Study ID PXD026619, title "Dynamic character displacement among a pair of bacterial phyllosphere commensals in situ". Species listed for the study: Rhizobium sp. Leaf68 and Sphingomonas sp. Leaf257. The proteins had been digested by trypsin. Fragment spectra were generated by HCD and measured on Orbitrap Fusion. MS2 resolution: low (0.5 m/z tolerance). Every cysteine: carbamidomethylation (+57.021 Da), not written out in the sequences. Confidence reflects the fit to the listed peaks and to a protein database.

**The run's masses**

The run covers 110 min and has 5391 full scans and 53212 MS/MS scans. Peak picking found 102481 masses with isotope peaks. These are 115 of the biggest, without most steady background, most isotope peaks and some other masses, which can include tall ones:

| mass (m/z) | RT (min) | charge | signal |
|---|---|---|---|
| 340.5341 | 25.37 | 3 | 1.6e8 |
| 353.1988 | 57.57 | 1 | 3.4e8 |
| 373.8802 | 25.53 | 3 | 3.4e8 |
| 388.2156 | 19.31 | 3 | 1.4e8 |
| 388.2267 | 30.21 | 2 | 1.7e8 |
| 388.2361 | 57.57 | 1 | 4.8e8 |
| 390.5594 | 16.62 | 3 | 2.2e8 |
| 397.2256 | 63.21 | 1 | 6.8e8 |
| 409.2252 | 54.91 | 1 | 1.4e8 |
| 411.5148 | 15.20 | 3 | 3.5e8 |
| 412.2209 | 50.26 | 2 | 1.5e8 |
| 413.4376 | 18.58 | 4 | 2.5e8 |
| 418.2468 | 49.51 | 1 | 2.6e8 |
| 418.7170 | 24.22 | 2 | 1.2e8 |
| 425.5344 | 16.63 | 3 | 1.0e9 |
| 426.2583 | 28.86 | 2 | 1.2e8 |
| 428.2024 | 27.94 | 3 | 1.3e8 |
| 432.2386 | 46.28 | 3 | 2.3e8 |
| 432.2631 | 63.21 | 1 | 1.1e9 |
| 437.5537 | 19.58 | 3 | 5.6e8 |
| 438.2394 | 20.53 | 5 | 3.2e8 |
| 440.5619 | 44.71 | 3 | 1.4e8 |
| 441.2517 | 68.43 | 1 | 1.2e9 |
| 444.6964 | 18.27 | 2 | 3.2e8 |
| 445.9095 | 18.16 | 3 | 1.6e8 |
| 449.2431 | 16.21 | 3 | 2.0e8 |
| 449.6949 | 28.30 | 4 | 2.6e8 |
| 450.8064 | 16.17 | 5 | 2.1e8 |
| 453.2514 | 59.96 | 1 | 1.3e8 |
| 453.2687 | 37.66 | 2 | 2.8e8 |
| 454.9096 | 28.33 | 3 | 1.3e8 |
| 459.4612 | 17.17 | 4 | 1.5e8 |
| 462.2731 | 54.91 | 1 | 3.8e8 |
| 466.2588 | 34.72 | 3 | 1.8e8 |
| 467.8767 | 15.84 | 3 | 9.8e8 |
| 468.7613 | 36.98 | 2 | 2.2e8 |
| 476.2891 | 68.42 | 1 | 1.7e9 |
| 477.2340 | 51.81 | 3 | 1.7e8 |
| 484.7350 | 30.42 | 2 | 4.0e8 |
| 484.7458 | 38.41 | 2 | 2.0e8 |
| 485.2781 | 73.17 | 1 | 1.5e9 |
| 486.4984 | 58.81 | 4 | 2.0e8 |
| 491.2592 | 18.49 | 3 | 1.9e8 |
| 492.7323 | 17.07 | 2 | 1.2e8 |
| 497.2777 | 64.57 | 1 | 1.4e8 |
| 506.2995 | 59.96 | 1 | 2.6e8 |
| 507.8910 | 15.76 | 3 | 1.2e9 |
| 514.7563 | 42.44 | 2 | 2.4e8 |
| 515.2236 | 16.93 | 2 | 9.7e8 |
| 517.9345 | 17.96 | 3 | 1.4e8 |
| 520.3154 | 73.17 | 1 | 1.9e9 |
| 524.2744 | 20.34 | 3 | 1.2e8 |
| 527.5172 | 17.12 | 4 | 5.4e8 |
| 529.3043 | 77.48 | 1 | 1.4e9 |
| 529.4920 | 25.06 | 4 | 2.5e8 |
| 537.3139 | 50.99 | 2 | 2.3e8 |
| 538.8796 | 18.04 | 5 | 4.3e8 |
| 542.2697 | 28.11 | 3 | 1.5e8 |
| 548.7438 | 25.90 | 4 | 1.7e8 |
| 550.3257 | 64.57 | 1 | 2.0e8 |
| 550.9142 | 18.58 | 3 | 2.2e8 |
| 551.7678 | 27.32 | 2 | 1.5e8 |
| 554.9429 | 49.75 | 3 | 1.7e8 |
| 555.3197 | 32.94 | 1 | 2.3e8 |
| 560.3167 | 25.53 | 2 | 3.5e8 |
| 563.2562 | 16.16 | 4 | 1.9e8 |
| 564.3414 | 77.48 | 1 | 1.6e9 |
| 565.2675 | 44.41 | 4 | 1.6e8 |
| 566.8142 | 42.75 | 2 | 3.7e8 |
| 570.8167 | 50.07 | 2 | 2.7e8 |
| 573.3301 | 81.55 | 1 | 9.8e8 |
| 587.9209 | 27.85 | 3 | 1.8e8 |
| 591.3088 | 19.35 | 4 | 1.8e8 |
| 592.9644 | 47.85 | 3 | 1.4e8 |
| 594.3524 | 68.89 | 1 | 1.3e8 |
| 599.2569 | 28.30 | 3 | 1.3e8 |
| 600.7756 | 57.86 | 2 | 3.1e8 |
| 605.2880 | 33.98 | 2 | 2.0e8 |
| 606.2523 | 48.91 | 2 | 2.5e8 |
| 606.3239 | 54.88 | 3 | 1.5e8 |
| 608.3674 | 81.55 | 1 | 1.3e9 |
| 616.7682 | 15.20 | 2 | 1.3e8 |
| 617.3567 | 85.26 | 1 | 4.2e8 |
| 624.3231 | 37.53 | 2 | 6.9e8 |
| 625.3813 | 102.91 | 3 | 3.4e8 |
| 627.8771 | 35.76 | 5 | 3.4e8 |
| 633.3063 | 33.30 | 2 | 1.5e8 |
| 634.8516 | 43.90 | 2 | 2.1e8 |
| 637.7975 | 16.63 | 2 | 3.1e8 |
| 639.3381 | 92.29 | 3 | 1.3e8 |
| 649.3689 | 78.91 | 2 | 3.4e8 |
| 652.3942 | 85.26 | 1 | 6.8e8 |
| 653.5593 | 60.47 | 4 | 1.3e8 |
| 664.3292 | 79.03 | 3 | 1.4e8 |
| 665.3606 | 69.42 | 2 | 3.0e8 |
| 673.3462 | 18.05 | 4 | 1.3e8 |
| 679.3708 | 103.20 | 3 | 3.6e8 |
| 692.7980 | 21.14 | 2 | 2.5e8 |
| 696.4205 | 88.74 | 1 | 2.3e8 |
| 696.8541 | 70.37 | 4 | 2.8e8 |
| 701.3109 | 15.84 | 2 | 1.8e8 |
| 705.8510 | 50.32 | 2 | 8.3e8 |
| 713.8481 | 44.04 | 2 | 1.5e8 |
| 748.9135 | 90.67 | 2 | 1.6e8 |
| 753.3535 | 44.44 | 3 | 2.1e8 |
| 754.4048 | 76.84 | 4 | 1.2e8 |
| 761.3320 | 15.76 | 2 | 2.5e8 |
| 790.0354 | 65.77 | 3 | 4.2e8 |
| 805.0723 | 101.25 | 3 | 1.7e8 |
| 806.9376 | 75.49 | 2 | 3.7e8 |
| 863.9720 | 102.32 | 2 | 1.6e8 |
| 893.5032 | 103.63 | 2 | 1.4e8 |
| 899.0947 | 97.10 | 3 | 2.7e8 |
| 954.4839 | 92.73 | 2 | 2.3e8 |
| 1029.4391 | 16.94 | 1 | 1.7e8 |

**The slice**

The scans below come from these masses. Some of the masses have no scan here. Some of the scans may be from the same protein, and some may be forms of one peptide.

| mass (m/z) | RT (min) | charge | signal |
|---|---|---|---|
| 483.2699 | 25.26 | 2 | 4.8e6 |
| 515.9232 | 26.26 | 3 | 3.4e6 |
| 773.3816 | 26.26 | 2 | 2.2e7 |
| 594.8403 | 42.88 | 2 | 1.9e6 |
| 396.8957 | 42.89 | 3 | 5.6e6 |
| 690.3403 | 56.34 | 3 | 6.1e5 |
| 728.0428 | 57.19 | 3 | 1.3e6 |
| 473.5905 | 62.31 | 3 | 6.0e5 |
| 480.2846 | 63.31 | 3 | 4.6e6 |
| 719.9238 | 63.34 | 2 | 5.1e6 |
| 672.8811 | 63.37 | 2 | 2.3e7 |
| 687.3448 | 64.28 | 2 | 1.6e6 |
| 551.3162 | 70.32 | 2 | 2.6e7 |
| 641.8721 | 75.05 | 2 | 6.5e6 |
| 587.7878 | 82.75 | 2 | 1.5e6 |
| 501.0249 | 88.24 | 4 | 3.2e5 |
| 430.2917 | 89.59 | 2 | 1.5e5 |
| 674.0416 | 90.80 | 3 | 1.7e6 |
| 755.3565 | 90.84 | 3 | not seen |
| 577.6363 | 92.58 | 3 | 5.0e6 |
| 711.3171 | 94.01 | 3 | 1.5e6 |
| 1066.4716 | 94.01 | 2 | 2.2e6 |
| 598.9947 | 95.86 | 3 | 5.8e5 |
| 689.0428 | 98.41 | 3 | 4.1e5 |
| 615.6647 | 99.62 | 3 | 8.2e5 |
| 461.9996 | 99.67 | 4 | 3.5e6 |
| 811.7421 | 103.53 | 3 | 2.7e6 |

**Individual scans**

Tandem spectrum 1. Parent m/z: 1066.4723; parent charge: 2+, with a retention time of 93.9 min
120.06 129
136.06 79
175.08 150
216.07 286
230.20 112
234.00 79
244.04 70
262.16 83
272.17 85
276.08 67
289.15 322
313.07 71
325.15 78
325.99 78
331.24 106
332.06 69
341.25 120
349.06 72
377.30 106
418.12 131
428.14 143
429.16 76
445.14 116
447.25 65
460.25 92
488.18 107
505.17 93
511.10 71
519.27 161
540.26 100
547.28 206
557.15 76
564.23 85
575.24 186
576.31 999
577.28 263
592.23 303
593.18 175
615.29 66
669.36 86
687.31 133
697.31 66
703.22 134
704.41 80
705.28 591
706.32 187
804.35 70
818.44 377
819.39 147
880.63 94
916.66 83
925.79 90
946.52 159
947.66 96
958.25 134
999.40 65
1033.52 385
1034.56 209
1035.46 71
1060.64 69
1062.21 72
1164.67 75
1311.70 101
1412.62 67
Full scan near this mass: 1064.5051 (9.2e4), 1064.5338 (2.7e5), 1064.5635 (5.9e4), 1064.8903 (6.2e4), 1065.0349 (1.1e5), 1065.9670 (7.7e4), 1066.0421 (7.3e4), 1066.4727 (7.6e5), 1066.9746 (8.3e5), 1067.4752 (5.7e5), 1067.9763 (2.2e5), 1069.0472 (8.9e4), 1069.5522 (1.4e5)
Sequences that fit: {"SQDNFQTFMSQLEGTENR": "confident"}
Protein: LemA family protein (HKX05_15315, A0A7Y7QW22, Sphingomonas sanguinis)
Matched peaks: immonium F (120.06), y1 (175.08), b2 (216.07), y2-NH3 (272.17), y2 (289.15), b3-H2O (313.07), b3 (331.24), y3 (418.12), b4-NH3 (428.14), b4 (445.14), y4 (519.27), a5 (564.23), b5-NH3 (575.24), y5 (576.31), y5 13C (577.28), b5 (592.23), y6-H2O (687.31), b6-NH3 (703.22), b6-NH3 13C (704.41), y6 (705.28), y6 13C (706.32), b7-NH3 (804.35), y7 (818.44), y7 13C (819.39), y8 (946.52), y8 13C (947.66), y9 (1033.52), y9 13C (1034.56), y10 (1164.67), y11 (1311.70), y12 (1412.62)

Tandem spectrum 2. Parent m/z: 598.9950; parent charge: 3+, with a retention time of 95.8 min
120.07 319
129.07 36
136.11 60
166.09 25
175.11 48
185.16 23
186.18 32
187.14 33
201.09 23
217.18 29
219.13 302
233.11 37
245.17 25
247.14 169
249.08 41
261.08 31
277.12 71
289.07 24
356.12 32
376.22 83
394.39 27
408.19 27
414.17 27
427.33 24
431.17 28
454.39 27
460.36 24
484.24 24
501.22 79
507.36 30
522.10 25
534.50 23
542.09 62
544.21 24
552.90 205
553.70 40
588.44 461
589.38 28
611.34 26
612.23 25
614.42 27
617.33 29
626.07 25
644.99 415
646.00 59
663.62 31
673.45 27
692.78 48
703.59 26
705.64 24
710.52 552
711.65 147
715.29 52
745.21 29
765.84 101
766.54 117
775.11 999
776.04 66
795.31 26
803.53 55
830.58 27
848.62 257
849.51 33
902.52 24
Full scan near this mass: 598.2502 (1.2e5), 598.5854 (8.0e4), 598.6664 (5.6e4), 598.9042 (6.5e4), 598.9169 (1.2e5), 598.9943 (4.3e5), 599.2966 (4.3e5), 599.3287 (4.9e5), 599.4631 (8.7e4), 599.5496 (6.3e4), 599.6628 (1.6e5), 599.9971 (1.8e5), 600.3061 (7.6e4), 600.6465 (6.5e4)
Sequences that fit: {"VFEMLAGQVFGTALRR": "confident"}
Protein: Cyclase (HKX05_06215, A0A147J3Y6, Sphingomonas sanguinis)
Matched peaks: immonium F (120.07), y1 (175.11), a2 (219.13), b2 (247.14), b3 (376.22), y8++ (460.36), b4 (507.36), y10++ or b10-H2O++ (552.90), y11++ (588.44), y12++ (644.99), y6 (673.45), y13++ (710.52), y14-H2O++ (765.84), y14++ (775.11), y15++ (848.62)

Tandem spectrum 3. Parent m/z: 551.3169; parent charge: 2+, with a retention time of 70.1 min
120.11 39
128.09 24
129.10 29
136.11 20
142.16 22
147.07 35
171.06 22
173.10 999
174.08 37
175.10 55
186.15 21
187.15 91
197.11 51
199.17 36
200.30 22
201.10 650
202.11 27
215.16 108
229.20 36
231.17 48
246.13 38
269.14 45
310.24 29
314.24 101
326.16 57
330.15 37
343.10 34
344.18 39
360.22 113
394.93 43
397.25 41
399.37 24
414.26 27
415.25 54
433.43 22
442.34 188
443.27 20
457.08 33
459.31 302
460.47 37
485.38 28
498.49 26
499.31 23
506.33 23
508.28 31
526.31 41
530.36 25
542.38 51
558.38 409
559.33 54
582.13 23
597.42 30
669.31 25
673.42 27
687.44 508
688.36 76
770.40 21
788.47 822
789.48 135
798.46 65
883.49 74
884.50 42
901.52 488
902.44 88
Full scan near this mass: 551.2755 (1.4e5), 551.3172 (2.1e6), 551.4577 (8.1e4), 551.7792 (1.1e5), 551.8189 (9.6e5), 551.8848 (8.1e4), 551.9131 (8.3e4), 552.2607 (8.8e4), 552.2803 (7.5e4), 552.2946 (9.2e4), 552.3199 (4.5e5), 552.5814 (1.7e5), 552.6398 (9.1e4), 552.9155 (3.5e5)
Sequences that fit: {"SILTEVVNAR": "confident"}
Protein: LemA family protein (HKX05_15315, A0A7Y7QW22, Sphingomonas sanguinis)
Matched peaks: a2 (173.10), y1 (175.10), b2 (201.10), y2-NH3 (229.20), y2 (246.13), b3 (314.24), y3 (360.22), b4-H2O (397.25), b4 (415.25), y4-NH3 or y8-H2O++ (442.34), y4 (459.31), y4 13C (460.47), b5-H2O (526.31), p-H2O++ (542.38), y5 (558.38), y5 13C (559.33), y6-H2O (669.31), y6 (687.44), y6 13C (688.36), y7-H2O (770.40), y7 (788.47), y7 13C (789.48), y8-H2O (883.49), y8 (901.52), y8 13C (902.44)

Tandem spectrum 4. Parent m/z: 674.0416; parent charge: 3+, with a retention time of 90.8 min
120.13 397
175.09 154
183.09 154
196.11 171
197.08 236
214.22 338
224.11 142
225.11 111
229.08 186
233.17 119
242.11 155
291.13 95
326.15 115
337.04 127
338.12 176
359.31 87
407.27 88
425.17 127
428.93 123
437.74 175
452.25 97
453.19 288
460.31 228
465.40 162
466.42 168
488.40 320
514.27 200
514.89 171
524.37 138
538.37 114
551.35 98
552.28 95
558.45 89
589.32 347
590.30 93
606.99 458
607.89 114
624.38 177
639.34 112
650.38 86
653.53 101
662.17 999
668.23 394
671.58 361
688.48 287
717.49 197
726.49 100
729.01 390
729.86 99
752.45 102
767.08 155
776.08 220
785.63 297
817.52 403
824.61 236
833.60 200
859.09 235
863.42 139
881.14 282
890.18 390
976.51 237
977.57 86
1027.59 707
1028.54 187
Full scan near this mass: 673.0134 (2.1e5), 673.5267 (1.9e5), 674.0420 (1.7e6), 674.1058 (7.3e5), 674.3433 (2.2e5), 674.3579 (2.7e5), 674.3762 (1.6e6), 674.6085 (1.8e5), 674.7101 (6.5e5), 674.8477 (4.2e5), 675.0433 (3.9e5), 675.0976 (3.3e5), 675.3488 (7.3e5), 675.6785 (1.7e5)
Sequences that fit: {"QLLDVVSHTPIEVETLAR": "confident"}
Protein: Exodeoxyribonuclease III (N4G62_10515, A0ABU5LRA7, Sphingomonas sanguinis)
Matched peaks: y1 (175.09), a2 (214.22), b2-H2O (224.11), b2 (242.11), y3 (359.31), b4-H2O (452.25), y4 (460.31), b9-H2O++ (488.40), y9++ (514.27), b5-H2O (551.35), y5 (589.32), y5 13C (590.30), b6-H2O (650.38), p-H2O+++ (668.23), y6 (688.48), y13++ (726.49), y14++ (776.08), y7 (817.52), y15++ (833.60), y16++ (890.18), y9 (1027.59), y9 13C (1028.54)

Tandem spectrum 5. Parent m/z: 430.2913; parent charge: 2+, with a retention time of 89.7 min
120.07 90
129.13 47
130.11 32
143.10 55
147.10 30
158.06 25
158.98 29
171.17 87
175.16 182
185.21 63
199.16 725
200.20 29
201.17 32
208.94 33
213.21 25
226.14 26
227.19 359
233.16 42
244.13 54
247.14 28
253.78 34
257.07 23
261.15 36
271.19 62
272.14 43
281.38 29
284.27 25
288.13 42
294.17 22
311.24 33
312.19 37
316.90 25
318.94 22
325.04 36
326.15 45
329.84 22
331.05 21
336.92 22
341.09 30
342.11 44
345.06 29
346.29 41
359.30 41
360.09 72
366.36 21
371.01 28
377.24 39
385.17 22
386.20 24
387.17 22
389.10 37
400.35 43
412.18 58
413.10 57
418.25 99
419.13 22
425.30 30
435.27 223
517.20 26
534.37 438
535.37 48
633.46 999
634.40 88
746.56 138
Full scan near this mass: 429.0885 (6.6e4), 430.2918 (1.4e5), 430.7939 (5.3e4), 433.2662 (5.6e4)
Sequences that fit: {"LLVVFLR": "possible", "LIVVFIR": "possible"}
Protein: DUF1501 domain-containing protein (N4G62_03960, A0ABU5LN75, Sphingomonas sanguinis)
Matched peaks for the first candidate: immonium F (120.07), y1 (175.16), a2 (199.16), b2 (227.19), y2-NH3 (271.19), y3-NH3 (418.25), y3-NH3 13C (419.13), b4 (425.30), y3 (435.27), y4 (534.37), y4 13C (535.37), y5 (633.46), y5 13C (634.40), y6 (746.56)

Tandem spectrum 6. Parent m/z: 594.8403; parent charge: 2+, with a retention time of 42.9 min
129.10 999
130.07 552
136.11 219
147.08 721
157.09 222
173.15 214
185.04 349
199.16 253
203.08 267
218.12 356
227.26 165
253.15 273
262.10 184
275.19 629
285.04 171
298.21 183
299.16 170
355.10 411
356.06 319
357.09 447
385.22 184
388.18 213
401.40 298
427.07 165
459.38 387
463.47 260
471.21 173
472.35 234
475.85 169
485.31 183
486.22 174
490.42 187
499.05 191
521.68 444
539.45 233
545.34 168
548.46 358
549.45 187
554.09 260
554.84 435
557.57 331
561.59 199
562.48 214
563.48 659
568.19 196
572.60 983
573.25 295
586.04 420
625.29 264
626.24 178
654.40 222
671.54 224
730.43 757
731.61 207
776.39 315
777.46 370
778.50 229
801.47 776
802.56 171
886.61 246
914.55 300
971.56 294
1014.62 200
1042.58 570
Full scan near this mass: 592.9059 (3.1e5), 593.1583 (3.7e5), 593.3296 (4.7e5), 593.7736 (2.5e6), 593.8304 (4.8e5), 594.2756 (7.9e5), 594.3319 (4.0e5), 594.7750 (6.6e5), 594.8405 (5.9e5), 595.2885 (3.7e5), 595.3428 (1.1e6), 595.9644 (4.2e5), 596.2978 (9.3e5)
Sequences that fit: {"IRTFPDAIGAK": "confident"}
Protein: LemA family protein (HKX05_15315, A0A7Y7QW22, Sphingomonas sanguinis)
Matched peaks: y1-H2O (129.10), y1 (147.08), y2 (218.12), b2-NH3 (253.15), y3 (275.19), y4 (388.18), y5 (459.38), a4 (490.42), p-H2O++ (586.04), y7-NH3 (654.40), y7 (671.54), b6 (730.43), b6 13C (731.61), b7 (801.47), b7 13C (802.56), b8 (914.55), b9 (971.56), a10 (1014.62), b10 (1042.58)

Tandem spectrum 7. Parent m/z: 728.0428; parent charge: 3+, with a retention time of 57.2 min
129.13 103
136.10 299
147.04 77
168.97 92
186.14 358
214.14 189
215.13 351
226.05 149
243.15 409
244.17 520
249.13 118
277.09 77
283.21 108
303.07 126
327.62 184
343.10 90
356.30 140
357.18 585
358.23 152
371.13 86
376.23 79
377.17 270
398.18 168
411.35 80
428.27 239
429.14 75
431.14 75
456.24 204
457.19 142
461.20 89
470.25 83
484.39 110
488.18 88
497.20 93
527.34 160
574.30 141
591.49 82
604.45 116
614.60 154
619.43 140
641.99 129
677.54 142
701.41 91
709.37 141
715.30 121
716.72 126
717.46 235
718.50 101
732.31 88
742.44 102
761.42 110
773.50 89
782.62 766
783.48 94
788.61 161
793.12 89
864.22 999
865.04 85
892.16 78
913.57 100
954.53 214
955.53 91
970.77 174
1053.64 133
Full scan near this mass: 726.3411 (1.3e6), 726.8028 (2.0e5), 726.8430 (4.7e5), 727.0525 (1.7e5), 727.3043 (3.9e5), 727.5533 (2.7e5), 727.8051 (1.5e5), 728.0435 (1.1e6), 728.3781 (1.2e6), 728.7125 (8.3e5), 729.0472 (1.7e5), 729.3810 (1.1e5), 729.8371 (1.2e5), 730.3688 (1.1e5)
Sequences that fit: {"LENVYIPAGGDVPDREVNPK": "confident"}
Protein: Exodeoxyribonuclease III (N4G62_10515, A0ABU5LRA7, Sphingomonas sanguinis)
Matched peaks: y1-H2O (129.13), immonium Y (136.10), y1 (147.04), a2 (215.13), b2 (243.15), y2 (244.17), b3 (357.18), y3 (358.23), a4 or y12+++ (428.27), b4 (456.24), y9++ (527.34), b5 (619.43), y12++ (641.99), y13++ (677.54), b6 (732.31), y6 (742.44), y15++ (782.62), y16++ (864.22), y8 (954.53), y8 13C (955.53), y18++ (970.77), y9 (1053.64)

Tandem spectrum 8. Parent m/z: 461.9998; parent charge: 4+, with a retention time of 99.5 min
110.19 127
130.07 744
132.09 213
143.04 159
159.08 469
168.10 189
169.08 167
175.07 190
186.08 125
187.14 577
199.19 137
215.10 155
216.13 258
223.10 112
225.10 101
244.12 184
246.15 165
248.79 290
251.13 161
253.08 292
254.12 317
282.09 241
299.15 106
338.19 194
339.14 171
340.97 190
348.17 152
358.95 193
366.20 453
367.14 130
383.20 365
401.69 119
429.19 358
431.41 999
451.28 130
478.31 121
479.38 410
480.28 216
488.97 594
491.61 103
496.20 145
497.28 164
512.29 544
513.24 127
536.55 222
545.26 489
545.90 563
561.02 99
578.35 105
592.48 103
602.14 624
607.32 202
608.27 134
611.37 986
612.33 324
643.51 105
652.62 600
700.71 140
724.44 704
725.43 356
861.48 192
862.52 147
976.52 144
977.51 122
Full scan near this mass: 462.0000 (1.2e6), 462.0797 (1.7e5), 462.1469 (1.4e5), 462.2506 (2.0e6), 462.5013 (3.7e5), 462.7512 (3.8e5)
Sequences that fit: {"QGIGWTLLDHLVEHAR": "confident"}
Protein: GNAT family N-acetyltransferase (HKX05_14725, A0A7Y7QWK7, Sphingomonas sanguinis)
Matched peaks: immonium H (110.19), immonium W (159.08), b2-H2O (168.10), y1 (175.07), b2 (186.08), y2 (246.15), b3-NH3 (282.09), b3 (299.15), b4-H2O (338.19), y3 (383.20), y10+++ (401.69), y7++ (431.41), y8++ (488.97), y4 (512.29), y4 13C (513.24), y9++ (545.26), y10++ (602.14), y5 (611.37), y5 13C (612.33), b6 or y11-H2O++ (643.51), y11++ (652.62), y6 (724.44), y6 13C (725.43), y7 (861.48), y8 (976.52)

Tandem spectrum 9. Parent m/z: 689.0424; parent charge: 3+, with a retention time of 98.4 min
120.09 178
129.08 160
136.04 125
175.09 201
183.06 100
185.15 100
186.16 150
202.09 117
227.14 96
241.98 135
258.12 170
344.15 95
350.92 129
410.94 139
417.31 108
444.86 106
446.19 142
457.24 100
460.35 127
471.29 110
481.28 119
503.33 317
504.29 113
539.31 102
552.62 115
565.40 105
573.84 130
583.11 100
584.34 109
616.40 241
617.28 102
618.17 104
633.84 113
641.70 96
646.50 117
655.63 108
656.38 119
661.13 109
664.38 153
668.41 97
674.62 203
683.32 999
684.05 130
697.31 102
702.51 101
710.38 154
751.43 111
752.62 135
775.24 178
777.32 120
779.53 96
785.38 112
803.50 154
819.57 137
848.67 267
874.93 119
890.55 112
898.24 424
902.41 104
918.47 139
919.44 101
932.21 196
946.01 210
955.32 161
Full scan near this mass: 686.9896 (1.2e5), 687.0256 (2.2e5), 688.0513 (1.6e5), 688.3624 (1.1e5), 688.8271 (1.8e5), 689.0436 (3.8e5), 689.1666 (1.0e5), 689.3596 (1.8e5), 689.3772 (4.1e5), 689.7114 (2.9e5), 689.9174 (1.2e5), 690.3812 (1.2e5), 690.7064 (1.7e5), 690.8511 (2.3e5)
Relative to scan 2, the neutral mass is about 270.14 Da heavier. The peaks in common include that scan's y1, y13++, y14++ and y15++. Shifted by that mass: scan 2's b3 to 646.50 (b5 here), b4 to 777.32 (b6 here).
Sequences that fit: {"NRVFEMLAGQVFGTALRR": "confident"}
Protein: Cyclase (HKX05_06215, A0A147J3Y6, Sphingomonas sanguinis)
Matched peaks: immonium F (120.09), b2++ (136.04), y1 (175.09), y7++ (410.94), b8++ (481.28), b10++ (573.84), y5 (616.40), y5 13C (617.28), b5 (646.50), y6-NH3 (656.38), p-H2O+++ (683.32), y13++ (710.38), y14++ (775.24), b6 (777.32), y15++ (848.67), b7 (890.55), y16++ (898.24), b17++ (946.01)

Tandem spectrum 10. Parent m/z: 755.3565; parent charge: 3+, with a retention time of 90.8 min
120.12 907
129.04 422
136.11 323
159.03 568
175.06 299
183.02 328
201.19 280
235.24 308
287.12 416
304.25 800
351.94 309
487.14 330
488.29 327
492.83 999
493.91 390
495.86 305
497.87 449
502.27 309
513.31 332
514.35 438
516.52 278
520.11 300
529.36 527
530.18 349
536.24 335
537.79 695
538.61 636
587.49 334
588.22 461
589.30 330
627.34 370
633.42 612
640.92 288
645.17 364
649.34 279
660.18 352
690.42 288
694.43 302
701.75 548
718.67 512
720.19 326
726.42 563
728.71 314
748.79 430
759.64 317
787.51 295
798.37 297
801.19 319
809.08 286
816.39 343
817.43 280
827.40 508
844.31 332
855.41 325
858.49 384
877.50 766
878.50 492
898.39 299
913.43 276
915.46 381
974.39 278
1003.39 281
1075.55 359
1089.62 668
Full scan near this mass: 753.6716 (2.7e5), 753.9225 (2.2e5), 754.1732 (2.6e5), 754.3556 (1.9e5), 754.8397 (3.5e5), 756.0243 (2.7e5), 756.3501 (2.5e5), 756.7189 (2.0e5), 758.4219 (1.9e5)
Sequences that fit: {"FRPEEQGCAVDFTVDFAFK at M+1": "confident"}
Protein: Cyclase (HKX05_06215, A0A147J3Y6, Sphingomonas sanguinis)
Matched peaks: immonium F (120.12), b3++ (201.19), b2 (304.25), y5 (627.34), b11++ (645.17), y6 (726.42), b6 (787.51), y7 (827.40), y8 (974.39), b9 (1075.55), y9 (1089.62)

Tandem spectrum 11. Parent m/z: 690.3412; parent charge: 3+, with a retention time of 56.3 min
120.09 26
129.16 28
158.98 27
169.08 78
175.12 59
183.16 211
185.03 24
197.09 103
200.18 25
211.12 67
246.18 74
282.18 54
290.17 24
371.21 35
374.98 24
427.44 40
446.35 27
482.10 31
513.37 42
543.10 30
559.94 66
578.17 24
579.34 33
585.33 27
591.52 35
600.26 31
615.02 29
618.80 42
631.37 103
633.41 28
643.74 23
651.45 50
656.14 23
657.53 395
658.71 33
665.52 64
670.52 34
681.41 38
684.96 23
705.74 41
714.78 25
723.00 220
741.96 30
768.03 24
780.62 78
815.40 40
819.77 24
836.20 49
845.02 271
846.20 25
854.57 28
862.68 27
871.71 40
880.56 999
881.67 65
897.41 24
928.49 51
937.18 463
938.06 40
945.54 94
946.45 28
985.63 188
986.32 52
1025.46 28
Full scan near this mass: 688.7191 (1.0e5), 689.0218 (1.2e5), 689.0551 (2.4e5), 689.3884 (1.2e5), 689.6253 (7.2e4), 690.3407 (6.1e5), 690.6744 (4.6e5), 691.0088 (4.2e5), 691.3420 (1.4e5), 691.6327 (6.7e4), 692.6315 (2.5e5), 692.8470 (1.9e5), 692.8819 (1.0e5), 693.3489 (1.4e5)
Sequences that fit: {"VPIAEDDRLDWQANAEAR": "confident"}
Protein: a variant or close relative of Exodeoxyribonuclease III (N4G62_10515, A0ABU5LRA7, Sphingomonas sanguinis)
Matched peaks: y1 (175.12), b2 (197.09), y2 (246.18), a3 (282.18), y4 (446.35), y6 (631.37), y17+++ (657.53), y11++ (665.52), y12++ (723.00), y14++ (845.02), y15++ (880.56), y16++ (937.18), y8 (945.54), y8 13C (946.45), y17++ (985.63)

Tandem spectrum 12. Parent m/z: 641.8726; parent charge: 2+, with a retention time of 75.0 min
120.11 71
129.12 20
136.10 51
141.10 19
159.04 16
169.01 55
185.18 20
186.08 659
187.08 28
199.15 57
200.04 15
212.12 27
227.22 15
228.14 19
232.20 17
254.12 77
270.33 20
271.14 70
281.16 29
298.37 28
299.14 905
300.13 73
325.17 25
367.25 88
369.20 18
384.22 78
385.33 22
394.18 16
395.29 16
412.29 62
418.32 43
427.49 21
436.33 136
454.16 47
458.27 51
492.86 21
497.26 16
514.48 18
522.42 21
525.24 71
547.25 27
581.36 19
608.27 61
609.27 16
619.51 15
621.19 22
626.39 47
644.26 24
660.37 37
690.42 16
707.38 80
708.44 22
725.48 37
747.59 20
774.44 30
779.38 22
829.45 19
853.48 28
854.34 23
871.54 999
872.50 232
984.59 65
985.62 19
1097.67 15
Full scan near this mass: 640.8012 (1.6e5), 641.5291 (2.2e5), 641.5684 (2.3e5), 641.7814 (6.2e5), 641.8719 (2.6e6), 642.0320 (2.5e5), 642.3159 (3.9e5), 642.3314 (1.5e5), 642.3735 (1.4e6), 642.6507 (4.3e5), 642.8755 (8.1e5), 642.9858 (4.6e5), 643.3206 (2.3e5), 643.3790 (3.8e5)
Sequences that fit: {"ANLIPNLEATVK": "confident"}
Protein: LemA family protein (HKX05_15315, A0A7Y7QW22, Sphingomonas sanguinis)
Matched peaks: b2-NH3 (169.01), b2 (186.08), a3 (271.14), b3-H2O (281.16), b3 (299.14), a4 (384.22), b4-NH3 (395.29), b4 (412.29), y4 (418.32), y8++ (436.33), y9++ (492.86), y5 (547.25), y6 (660.37), y7 (774.44), y8-H2O (853.48), y8 (871.54), y8 13C (872.50), y9 (984.59), y9 13C (985.62)

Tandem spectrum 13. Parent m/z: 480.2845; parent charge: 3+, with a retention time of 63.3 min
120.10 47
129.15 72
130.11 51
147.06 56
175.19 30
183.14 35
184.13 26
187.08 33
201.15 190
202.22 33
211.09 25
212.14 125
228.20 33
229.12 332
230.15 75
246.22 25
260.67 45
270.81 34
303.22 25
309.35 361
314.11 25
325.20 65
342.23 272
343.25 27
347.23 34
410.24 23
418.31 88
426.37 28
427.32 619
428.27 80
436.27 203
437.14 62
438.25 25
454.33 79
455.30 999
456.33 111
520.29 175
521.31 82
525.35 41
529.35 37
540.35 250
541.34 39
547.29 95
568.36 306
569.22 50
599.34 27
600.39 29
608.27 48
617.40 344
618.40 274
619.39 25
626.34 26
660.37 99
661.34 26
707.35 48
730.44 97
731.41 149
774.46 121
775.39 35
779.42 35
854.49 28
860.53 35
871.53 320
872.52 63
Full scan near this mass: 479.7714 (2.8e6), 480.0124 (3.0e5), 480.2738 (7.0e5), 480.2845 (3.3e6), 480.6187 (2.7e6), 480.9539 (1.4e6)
Against scan 12, this peptide measures about 156.10 Da heavier. The peaks in common include scan 12's y4, y5, y6, y7, y8 and y8++. Shifted by that mass: scan 12's b2 to 342.23 (b3 here), b3 to 455.30 (b4 here), b4 to 568.36 (b5 here).
Sequences that fit: {"RANLIPNLEATVK": "confident"}
Protein: LemA family protein (HKX05_15315, A0A7Y7QW22, Sphingomonas sanguinis)
Matched peaks: y1 (147.06), y2 (246.22), b3-NH3 (325.20), b3 (342.23), y3 (347.23), y4 (418.31), a4 or y8-H2O++ (427.32), y8++ (436.27), b4 (455.30), b4 13C (456.33), y5-H2O (529.35), a5 or y10-H2O++ (540.35), y5 (547.29), b5 (568.36), b5 13C (569.22), y6 (660.37), y6 13C (661.34), y7 (774.46), y7 13C (775.39), b7 (779.42), y8-NH3 (854.49), y8 (871.53), y8 13C (872.52)

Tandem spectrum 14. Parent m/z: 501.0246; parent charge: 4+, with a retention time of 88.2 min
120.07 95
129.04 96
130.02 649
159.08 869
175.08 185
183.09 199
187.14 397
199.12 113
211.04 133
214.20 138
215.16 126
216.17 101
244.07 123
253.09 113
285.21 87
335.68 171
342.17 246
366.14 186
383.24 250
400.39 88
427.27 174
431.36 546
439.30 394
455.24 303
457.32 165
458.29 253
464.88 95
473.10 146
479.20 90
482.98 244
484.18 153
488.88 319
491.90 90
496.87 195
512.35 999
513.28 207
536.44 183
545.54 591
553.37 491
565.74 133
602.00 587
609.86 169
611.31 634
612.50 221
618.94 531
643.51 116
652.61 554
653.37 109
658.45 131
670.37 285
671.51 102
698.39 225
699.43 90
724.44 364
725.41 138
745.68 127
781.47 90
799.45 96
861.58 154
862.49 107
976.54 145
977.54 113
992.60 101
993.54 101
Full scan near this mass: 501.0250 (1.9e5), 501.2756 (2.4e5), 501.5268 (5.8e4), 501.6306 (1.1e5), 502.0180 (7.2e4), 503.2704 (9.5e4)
Relative to scan 8, the neutral mass is about 156.10 Da heavier. Recurring here: that scan's y6, y7, y7++, y8, y8++, y9++, y10++ and y11++. Moved by the same mass: that scan's b2 to 342.17 (b3 here), b3 to 455.24 (b4 here).
Sequences that fit: {"RQGIGWTLLDHLVEHAR": "confident"}
Protein: GNAT family N-acetyltransferase (HKX05_14725, A0A7Y7QWK7, Sphingomonas sanguinis)
Matched peaks: a1 (129.04), immonium W (159.08), y1 (175.08), b2 (285.21), b3 (342.17), y3 (383.24), b7++ (400.39), y7++ (431.36), b4 (455.24), y8++ (488.88), p-H2O++++ (496.87), b5 or y4 (512.35), y9++ (545.54), y10++ (602.00), y5 (611.31), y5 13C (612.50), y11++ (652.61), a6 (670.37), b6 (698.39), b6 13C (699.43), y6 (724.44), y6 13C (725.41), b13++ or y12++ (745.68), b7-H2O (781.47), b7 (799.45), y7 (861.58), y7 13C (862.49), y8 (976.54), y8 13C (977.54)

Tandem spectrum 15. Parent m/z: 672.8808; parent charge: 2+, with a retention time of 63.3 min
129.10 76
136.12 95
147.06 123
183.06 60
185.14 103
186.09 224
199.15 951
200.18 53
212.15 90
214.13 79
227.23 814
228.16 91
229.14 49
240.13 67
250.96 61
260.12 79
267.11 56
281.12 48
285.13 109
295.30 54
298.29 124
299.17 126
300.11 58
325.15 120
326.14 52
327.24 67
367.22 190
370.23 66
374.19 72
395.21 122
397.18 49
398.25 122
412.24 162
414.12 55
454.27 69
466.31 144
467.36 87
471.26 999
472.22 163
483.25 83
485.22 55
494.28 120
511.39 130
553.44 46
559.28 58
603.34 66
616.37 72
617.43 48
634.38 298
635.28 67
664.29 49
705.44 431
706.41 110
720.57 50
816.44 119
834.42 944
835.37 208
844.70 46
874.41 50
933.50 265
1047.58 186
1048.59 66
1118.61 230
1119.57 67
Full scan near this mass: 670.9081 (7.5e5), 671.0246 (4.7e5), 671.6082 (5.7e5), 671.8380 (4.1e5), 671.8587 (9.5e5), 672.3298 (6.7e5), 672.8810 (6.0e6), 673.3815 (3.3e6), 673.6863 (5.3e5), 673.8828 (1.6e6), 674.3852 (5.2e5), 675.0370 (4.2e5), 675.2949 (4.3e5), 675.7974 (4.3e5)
Sequences that fit: {"LLANVEAYPNLK": "confident"}
Protein: LemA family protein (HKX05_15315, A0A7Y7QW22, Sphingomonas sanguinis)
Matched peaks: y1-H2O (129.10), immonium Y (136.12), y1 (147.06), a2 (199.15), b2 (227.23), y2 (260.12), b3 (298.29), y3 (374.19), b4-NH3 (395.21), b4 (412.24), y4-NH3 (454.27), y4 (471.26), y4 13C (472.22), b5-NH3 (494.28), b5 (511.39), y5 (634.38), y5 13C (635.28), y6 (705.44), y6 13C (706.41), y7-H2O (816.44), y7 (834.42), y7 13C (835.37), b8 (874.41), y8 (933.50), y9 (1047.58), y9 13C (1048.59), y10 (1118.61), y10 13C (1119.57)

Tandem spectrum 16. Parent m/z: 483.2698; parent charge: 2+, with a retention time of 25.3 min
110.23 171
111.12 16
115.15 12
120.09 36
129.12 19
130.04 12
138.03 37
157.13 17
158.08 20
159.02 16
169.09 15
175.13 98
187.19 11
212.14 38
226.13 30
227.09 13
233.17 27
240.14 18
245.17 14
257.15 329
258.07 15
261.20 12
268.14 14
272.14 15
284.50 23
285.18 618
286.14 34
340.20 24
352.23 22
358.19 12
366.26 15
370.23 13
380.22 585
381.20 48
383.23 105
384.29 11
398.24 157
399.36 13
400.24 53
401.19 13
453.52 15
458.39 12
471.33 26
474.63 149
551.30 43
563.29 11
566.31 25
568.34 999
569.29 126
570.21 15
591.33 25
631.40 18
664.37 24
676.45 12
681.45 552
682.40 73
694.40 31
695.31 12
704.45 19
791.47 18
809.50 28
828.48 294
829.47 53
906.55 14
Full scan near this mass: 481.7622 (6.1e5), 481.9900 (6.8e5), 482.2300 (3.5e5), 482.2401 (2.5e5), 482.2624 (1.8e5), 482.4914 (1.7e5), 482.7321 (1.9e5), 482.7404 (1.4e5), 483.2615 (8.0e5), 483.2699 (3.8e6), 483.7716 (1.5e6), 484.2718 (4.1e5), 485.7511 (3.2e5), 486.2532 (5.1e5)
Sequences that fit: {"HFIPAPQR": "confident"}
Protein: Exodeoxyribonuclease III (N4G62_10515, A0ABU5LRA7, Sphingomonas sanguinis)
Matched peaks: immonium F (120.09), y1-NH3 (158.08), y1 (175.13), a2 (257.15), b2 (285.18), b3-H2O (380.22), y3-NH3 (383.23), y3-NH3 13C (384.29), b3 (398.24), b3 13C (399.36), y3 (400.24), y3 13C (401.19), y4 (471.33), y5-NH3 (551.30), b5 (566.31), y5 (568.34), y5 13C (569.29), y6-NH3 (664.37), y6 (681.45), y6 13C (682.40), y7 (828.48), y7 13C (829.47)

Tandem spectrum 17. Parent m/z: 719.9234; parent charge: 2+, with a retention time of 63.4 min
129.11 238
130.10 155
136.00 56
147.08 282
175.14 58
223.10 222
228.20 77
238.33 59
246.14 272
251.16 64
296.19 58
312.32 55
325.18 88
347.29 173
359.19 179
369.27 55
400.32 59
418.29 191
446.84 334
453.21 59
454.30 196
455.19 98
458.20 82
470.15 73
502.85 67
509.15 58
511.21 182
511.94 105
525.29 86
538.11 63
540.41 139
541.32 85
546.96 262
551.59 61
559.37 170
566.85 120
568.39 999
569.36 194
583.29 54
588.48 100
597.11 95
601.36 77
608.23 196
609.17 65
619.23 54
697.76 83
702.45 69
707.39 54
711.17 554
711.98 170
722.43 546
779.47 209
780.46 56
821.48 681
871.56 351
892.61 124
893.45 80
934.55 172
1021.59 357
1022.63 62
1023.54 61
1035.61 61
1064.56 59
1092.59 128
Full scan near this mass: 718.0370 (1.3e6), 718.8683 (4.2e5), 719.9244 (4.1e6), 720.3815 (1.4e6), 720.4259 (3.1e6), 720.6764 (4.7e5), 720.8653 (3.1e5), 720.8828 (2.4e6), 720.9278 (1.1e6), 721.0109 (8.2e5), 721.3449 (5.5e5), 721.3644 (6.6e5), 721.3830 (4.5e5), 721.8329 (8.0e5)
Same neutral mass as scan 13, at another charge and at about the same time. Recurring here: that scan's b5, b7, y1, y2, y3, y4 and y8.
Sequences that fit: {"RANLIPNLEATVK": "confident"}
Protein: LemA family protein (HKX05_15315, A0A7Y7QW22, Sphingomonas sanguinis)
Matched peaks: a1 or y1-H2O (129.11), y1 (147.08), y2 (246.14), b3-NH3 (325.18), y3 (347.29), y4-H2O (400.32), y4 (418.29), b8++ (446.84), a5 (540.41), b10++ (546.96), b5 (568.39), b5 13C (569.36), p-H2O++ (711.17), b7 (779.47), b7 13C (780.46), y8 (871.56), b8 (892.61), b8 13C (893.45), b9 (1021.59), b9 13C (1022.63), a10 (1064.56), b10 (1092.59)

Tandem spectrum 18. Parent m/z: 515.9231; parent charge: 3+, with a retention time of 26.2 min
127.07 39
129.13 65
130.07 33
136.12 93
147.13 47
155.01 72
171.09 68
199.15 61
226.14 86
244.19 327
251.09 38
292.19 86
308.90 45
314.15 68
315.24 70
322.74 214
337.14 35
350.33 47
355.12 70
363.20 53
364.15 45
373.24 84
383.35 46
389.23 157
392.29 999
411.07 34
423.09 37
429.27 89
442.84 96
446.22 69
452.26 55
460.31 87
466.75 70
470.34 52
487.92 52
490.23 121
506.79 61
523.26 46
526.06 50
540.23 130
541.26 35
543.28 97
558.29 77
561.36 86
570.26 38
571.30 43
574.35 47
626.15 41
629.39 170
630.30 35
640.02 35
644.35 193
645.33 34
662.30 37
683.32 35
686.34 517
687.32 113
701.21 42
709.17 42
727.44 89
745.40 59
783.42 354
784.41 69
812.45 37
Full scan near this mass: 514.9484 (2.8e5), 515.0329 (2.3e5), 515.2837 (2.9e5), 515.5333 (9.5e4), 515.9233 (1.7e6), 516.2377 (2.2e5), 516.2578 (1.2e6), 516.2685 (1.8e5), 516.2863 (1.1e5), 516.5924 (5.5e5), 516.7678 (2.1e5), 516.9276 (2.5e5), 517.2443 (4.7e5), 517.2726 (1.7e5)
Sequences that fit: {"TPYQATTPGAENAPK": "confident"}
Protein: LemA family protein (HKX05_15315, A0A7Y7QW22, Sphingomonas sanguinis)
Matched peaks: y1-H2O (129.13), immonium Y (136.12), y1 (147.13), a2 (171.09), b2 (199.15), y2-H2O (226.14), y2 (244.19), y3 (315.24), b7-H2O++ (373.24), y8++ (392.29), y4 (429.27), y9++ (442.84), b4 (490.23), y5-H2O (540.23), b5-H2O (543.28), y5 (558.29), b5 (561.36), y6 (629.39), y6 13C (630.30), b6-H2O (644.35), b6 (662.30), y7 (686.34), y7 13C (687.32), b7-H2O (745.40), y8 (783.42), y8 13C (784.41)

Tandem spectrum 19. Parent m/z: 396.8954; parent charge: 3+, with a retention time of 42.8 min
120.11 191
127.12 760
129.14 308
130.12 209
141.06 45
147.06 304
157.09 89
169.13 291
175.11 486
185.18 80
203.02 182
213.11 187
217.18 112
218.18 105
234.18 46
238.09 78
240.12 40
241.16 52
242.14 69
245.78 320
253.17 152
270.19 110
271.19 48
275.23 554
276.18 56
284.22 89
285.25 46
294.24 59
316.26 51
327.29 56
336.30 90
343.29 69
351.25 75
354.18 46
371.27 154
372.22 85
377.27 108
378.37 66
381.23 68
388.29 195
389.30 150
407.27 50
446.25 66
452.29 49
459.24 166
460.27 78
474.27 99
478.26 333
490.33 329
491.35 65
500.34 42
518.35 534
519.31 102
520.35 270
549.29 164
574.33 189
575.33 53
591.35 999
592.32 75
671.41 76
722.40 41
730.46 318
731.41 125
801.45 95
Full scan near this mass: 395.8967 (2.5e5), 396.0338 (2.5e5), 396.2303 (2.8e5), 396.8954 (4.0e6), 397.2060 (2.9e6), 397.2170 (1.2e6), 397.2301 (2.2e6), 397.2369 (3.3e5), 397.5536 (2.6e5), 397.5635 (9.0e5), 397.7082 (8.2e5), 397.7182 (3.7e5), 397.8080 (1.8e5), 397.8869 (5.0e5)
The same neutral mass as scan 6, in a different charge state and at about the same time. Shared peaks include scan 6's b6, b7, y1, y2, y3, y4, y5 and y7.
Sequences that fit: {"IRTFPDAIGAK": "confident"}
Protein: LemA family protein (HKX05_15315, A0A7Y7QW22, Sphingomonas sanguinis)
Matched peaks: immonium F (120.11), y1-H2O (129.14), y1 (147.06), y2 (218.18), a2 (242.14), b2-NH3 (253.17), b2 (270.19), y3 (275.23), y7++ (336.30), a3 (343.29), b3 (371.27), y4 (388.29), y5 (459.24), a4 (490.33), b4-H2O (500.34), b4 (518.35), b4 13C (519.31), y6 (574.33), y6 13C (575.33), y7 (671.41), b6 (730.46), b6 13C (731.41), b7 (801.45)

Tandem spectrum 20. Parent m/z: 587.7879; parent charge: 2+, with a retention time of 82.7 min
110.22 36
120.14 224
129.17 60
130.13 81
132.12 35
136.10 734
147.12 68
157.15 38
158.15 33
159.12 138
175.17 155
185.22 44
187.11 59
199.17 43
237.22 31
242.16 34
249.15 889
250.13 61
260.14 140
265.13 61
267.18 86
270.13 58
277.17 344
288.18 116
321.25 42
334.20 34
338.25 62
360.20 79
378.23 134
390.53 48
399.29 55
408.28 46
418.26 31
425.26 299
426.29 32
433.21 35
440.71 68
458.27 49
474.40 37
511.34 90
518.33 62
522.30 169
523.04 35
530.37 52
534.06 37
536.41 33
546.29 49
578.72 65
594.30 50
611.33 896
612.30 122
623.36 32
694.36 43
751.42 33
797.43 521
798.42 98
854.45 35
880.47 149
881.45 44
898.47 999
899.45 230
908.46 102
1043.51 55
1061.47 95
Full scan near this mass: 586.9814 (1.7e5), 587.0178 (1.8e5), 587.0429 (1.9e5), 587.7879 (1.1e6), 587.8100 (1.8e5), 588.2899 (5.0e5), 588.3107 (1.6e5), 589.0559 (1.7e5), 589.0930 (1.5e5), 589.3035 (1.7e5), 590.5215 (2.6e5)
Sequences that fit: {"LYTWWSYR": "confident"}
Protein: Exodeoxyribonuclease III (N4G62_10515, A0ABU5LRA7, Sphingomonas sanguinis)
Matched peaks: immonium Y (136.10), y1-H2O (157.15), immonium W (159.12), y1 (175.17), a2 (249.15), b2-NH3 (260.14), b2 (277.17), y2-NH3 (321.25), y2 (338.25), b3-H2O (360.20), b3 (378.23), y5++ (399.29), y3-NH3 (408.28), y3 (425.26), y3 13C (426.29), y7-H2O++ (522.30), b4-H2O (546.29), y4-NH3 (594.30), y4 (611.33), y4 13C (612.30), y5 (797.43), y5 13C (798.42), y6-H2O (880.47), y6 (898.47), y6 13C (899.45), y7-H2O (1043.51), y7 (1061.47)

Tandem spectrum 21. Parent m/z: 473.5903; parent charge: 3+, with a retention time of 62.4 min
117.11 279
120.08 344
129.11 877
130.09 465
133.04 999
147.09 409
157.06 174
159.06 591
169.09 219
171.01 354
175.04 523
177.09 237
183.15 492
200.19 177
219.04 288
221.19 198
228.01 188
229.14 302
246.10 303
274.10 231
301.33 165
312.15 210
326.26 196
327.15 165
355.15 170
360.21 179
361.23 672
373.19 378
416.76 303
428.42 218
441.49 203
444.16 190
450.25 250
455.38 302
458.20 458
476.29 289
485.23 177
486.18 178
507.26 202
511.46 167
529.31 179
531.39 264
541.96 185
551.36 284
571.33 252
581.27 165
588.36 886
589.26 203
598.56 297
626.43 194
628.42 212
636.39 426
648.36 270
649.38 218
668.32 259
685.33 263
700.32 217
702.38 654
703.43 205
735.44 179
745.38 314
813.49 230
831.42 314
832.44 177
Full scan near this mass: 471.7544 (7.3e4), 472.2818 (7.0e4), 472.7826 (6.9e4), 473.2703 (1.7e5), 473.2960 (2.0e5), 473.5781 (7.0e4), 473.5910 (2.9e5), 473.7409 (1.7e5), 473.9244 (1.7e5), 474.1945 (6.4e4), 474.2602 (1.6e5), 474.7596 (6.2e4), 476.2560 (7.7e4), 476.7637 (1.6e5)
Sequences that fit: {"MKIASWNINSVR": "confident"}
Protein: Exodeoxyribonuclease III (N4G62_10515, A0ABU5LRA7, Sphingomonas sanguinis)
Matched peaks: y1-H2O (157.06), immonium W (159.06), y1 (175.04), y2 (274.10), y3 (361.23), b3 (373.19), b5 (531.39), y5-NH3 or y10-H2O++ (571.33), y5 (588.36), y5 13C (589.26), y6-NH3 (685.33), y6 (702.38), y6 13C (703.43), b7 (831.42), b7 13C (832.44)

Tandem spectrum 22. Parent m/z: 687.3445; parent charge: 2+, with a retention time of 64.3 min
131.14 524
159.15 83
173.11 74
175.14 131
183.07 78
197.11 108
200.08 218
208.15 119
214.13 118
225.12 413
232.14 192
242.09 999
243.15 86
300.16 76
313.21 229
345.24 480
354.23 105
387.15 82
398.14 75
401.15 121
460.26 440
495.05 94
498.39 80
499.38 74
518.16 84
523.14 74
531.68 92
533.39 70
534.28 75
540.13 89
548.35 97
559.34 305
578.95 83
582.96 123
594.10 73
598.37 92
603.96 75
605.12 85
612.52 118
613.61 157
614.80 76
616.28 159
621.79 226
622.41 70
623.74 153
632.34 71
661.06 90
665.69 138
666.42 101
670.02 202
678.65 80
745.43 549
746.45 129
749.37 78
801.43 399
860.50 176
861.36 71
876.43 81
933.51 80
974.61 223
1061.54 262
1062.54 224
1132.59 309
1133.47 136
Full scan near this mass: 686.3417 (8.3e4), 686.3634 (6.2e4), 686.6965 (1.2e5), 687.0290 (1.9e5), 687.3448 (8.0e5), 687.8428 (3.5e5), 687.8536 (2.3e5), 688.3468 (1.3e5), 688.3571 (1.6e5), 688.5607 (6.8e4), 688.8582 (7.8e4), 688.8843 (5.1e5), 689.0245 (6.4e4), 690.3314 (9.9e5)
Sequences that fit: {"LQASNDWVDLGR": "confident"}
Protein: Exodeoxyribonuclease III (N4G62_10515, A0ABU5LRA7, Sphingomonas sanguinis)
Matched peaks: immonium W (159.15), y1 (175.14), a2 or y2-H2O (214.13), b2-NH3 (225.12), y2 (232.14), b2 (242.09), b3 (313.21), y3 (345.24), y4 (460.26), y5 (559.34), p-H2O++ (678.65), y6 (745.43), y6 13C (746.45), y7 (860.50), y7 13C (861.36), y8 (974.61), y9 (1061.54), y9 13C (1062.54), y10 (1132.59), y10 13C (1133.47)

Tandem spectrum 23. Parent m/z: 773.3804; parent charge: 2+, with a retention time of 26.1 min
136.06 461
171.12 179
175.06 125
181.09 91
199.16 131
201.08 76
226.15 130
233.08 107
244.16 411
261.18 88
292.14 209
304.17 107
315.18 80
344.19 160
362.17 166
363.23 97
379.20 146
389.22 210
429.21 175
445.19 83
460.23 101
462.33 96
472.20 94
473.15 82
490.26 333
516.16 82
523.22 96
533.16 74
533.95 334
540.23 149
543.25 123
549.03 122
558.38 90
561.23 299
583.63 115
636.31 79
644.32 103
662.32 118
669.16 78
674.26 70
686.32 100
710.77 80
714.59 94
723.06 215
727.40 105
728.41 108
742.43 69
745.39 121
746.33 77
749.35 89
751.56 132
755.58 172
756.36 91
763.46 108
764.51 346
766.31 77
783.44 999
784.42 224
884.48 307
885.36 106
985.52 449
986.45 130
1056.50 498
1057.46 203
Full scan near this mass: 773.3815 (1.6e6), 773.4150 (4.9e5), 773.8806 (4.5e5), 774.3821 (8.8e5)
Same neutral mass as scan 18, in a different charge state and at about the same time. Recurring here: that scan's b5, b6, y2, y3, y4, y5, y7 and y8.
Sequences that fit: {"TPYQATTPGAENAPK": "confident"}
Protein: LemA family protein (HKX05_15315, A0A7Y7QW22, Sphingomonas sanguinis)
Matched peaks: immonium Y (136.06), a2 (171.12), b2-H2O (181.09), b2 (199.16), y2-H2O (226.15), y2 (244.16), y3 (315.18), b3-H2O (344.19), b3 (362.17), y4 (429.21), a4 (462.33), b4-H2O (472.20), b4 (490.26), a5 (533.16), b5-H2O (543.25), y5 (558.38), b5 (561.23), b6-H2O (644.32), b6 (662.32), y13++ (674.26), y7 (686.32), y14++ (723.06), b7-H2O (745.39), b7 (763.46), p-H2O++ (764.51), y8-NH3 (766.31), y8 (783.44), y8 13C (784.42), y9 (884.48), y9 13C (885.36), y10 (985.52), y10 13C (986.45), y11 (1056.50), y11 13C (1057.46)

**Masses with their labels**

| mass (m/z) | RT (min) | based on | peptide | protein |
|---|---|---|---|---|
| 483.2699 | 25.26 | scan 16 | HFIPAPQR | Exodeoxyribonuclease III (A0ABU5LRA7) |
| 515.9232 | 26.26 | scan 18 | TPYQATTPGAENAPK | LemA family protein (A0A7Y7QW22) |
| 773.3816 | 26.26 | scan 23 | TPYQATTPGAENAPK | LemA family protein (A0A7Y7QW22) |
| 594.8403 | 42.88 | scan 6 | IRTFPDAIGAK | LemA family protein (A0A7Y7QW22) |
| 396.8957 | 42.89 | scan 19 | IRTFPDAIGAK | LemA family protein (A0A7Y7QW22) |
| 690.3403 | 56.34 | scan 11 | VPIAEDDRLDWQANAEAR | a variant or close relative of Exodeoxyribonuclease III (A0ABU5LRA7) |
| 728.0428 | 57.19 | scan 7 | LENVYIPAGGDVPDREVNPK | Exodeoxyribonuclease III (A0ABU5LRA7) |
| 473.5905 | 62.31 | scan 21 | MKIASWNINSVR | Exodeoxyribonuclease III (A0ABU5LRA7) |
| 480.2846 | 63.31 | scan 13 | RANLIPNLEATVK | LemA family protein (A0A7Y7QW22) |
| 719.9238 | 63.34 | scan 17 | RANLIPNLEATVK | LemA family protein (A0A7Y7QW22) |
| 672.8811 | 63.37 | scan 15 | LLANVEAYPNLK | LemA family protein (A0A7Y7QW22) |
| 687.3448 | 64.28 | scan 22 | LQASNDWVDLGR | Exodeoxyribonuclease III (A0ABU5LRA7) |
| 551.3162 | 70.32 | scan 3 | SILTEVVNAR | LemA family protein (A0A7Y7QW22) |
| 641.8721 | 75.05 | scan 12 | ANLIPNLEATVK | LemA family protein (A0A7Y7QW22) |
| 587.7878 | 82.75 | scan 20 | LYTWWSYR | Exodeoxyribonuclease III (A0ABU5LRA7) |
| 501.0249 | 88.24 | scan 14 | RQGIGWTLLDHLVEHAR | GNAT family N-acetyltransferase (A0A7Y7QWK7) |
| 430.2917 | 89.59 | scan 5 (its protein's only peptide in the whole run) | LLVVFLR (I or L uncertain) | DUF1501 domain-containing protein (A0ABU5LN75) (rests on one peptide) |
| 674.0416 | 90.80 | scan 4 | QLLDVVSHTPIEVETLAR | Exodeoxyribonuclease III (A0ABU5LRA7) |
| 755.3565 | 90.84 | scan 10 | FRPEEQGCAVDFTVDFAFK at M+1 | Cyclase (A0A147J3Y6) |
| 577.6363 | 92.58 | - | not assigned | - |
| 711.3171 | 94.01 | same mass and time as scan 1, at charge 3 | SQDNFQTFMSQLEGTENR | LemA family protein (A0A7Y7QW22) |
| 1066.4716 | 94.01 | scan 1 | SQDNFQTFMSQLEGTENR | LemA family protein (A0A7Y7QW22) |
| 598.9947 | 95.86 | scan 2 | VFEMLAGQVFGTALRR | Cyclase (A0A147J3Y6) |
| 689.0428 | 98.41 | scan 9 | NRVFEMLAGQVFGTALRR | Cyclase (A0A147J3Y6) |
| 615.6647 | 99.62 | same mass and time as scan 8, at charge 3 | QGIGWTLLDHLVEHAR | GNAT family N-acetyltransferase (A0A7Y7QWK7) |
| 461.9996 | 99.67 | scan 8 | QGIGWTLLDHLVEHAR | GNAT family N-acetyltransferase (A0A7Y7QWK7) |
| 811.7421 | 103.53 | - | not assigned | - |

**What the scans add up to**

- Scans 1, 3, 6, 12, 13, 15, 17, 18, 19 and 23: 7 peptides of LemA family protein (HKX05_15315, A0A7Y7QW22, Sphingomonas sanguinis). These scans cover residues 49-61, 69-78, 114-143, 162-172 and 181-195 of its 200 residues.
- Scans 2, 9 and 10: 3 peptides of Cyclase (HKX05_06215, A0A147J3Y6, Sphingomonas sanguinis). These scans cover residues 92-128 of its 152 residues.
- Scans 4, 7, 11, 16, 20, 21 and 22: 7 peptides of Exodeoxyribonuclease III (N4G62_10515, A0ABU5LRA7, Sphingomonas sanguinis) or of its close relatives.
- Scans 8 and 14: 2 peptides of GNAT family N-acetyltransferase (HKX05_14725, A0A7Y7QWK7, Sphingomonas sanguinis). These scans cover residues 108-124 of its 170 residues.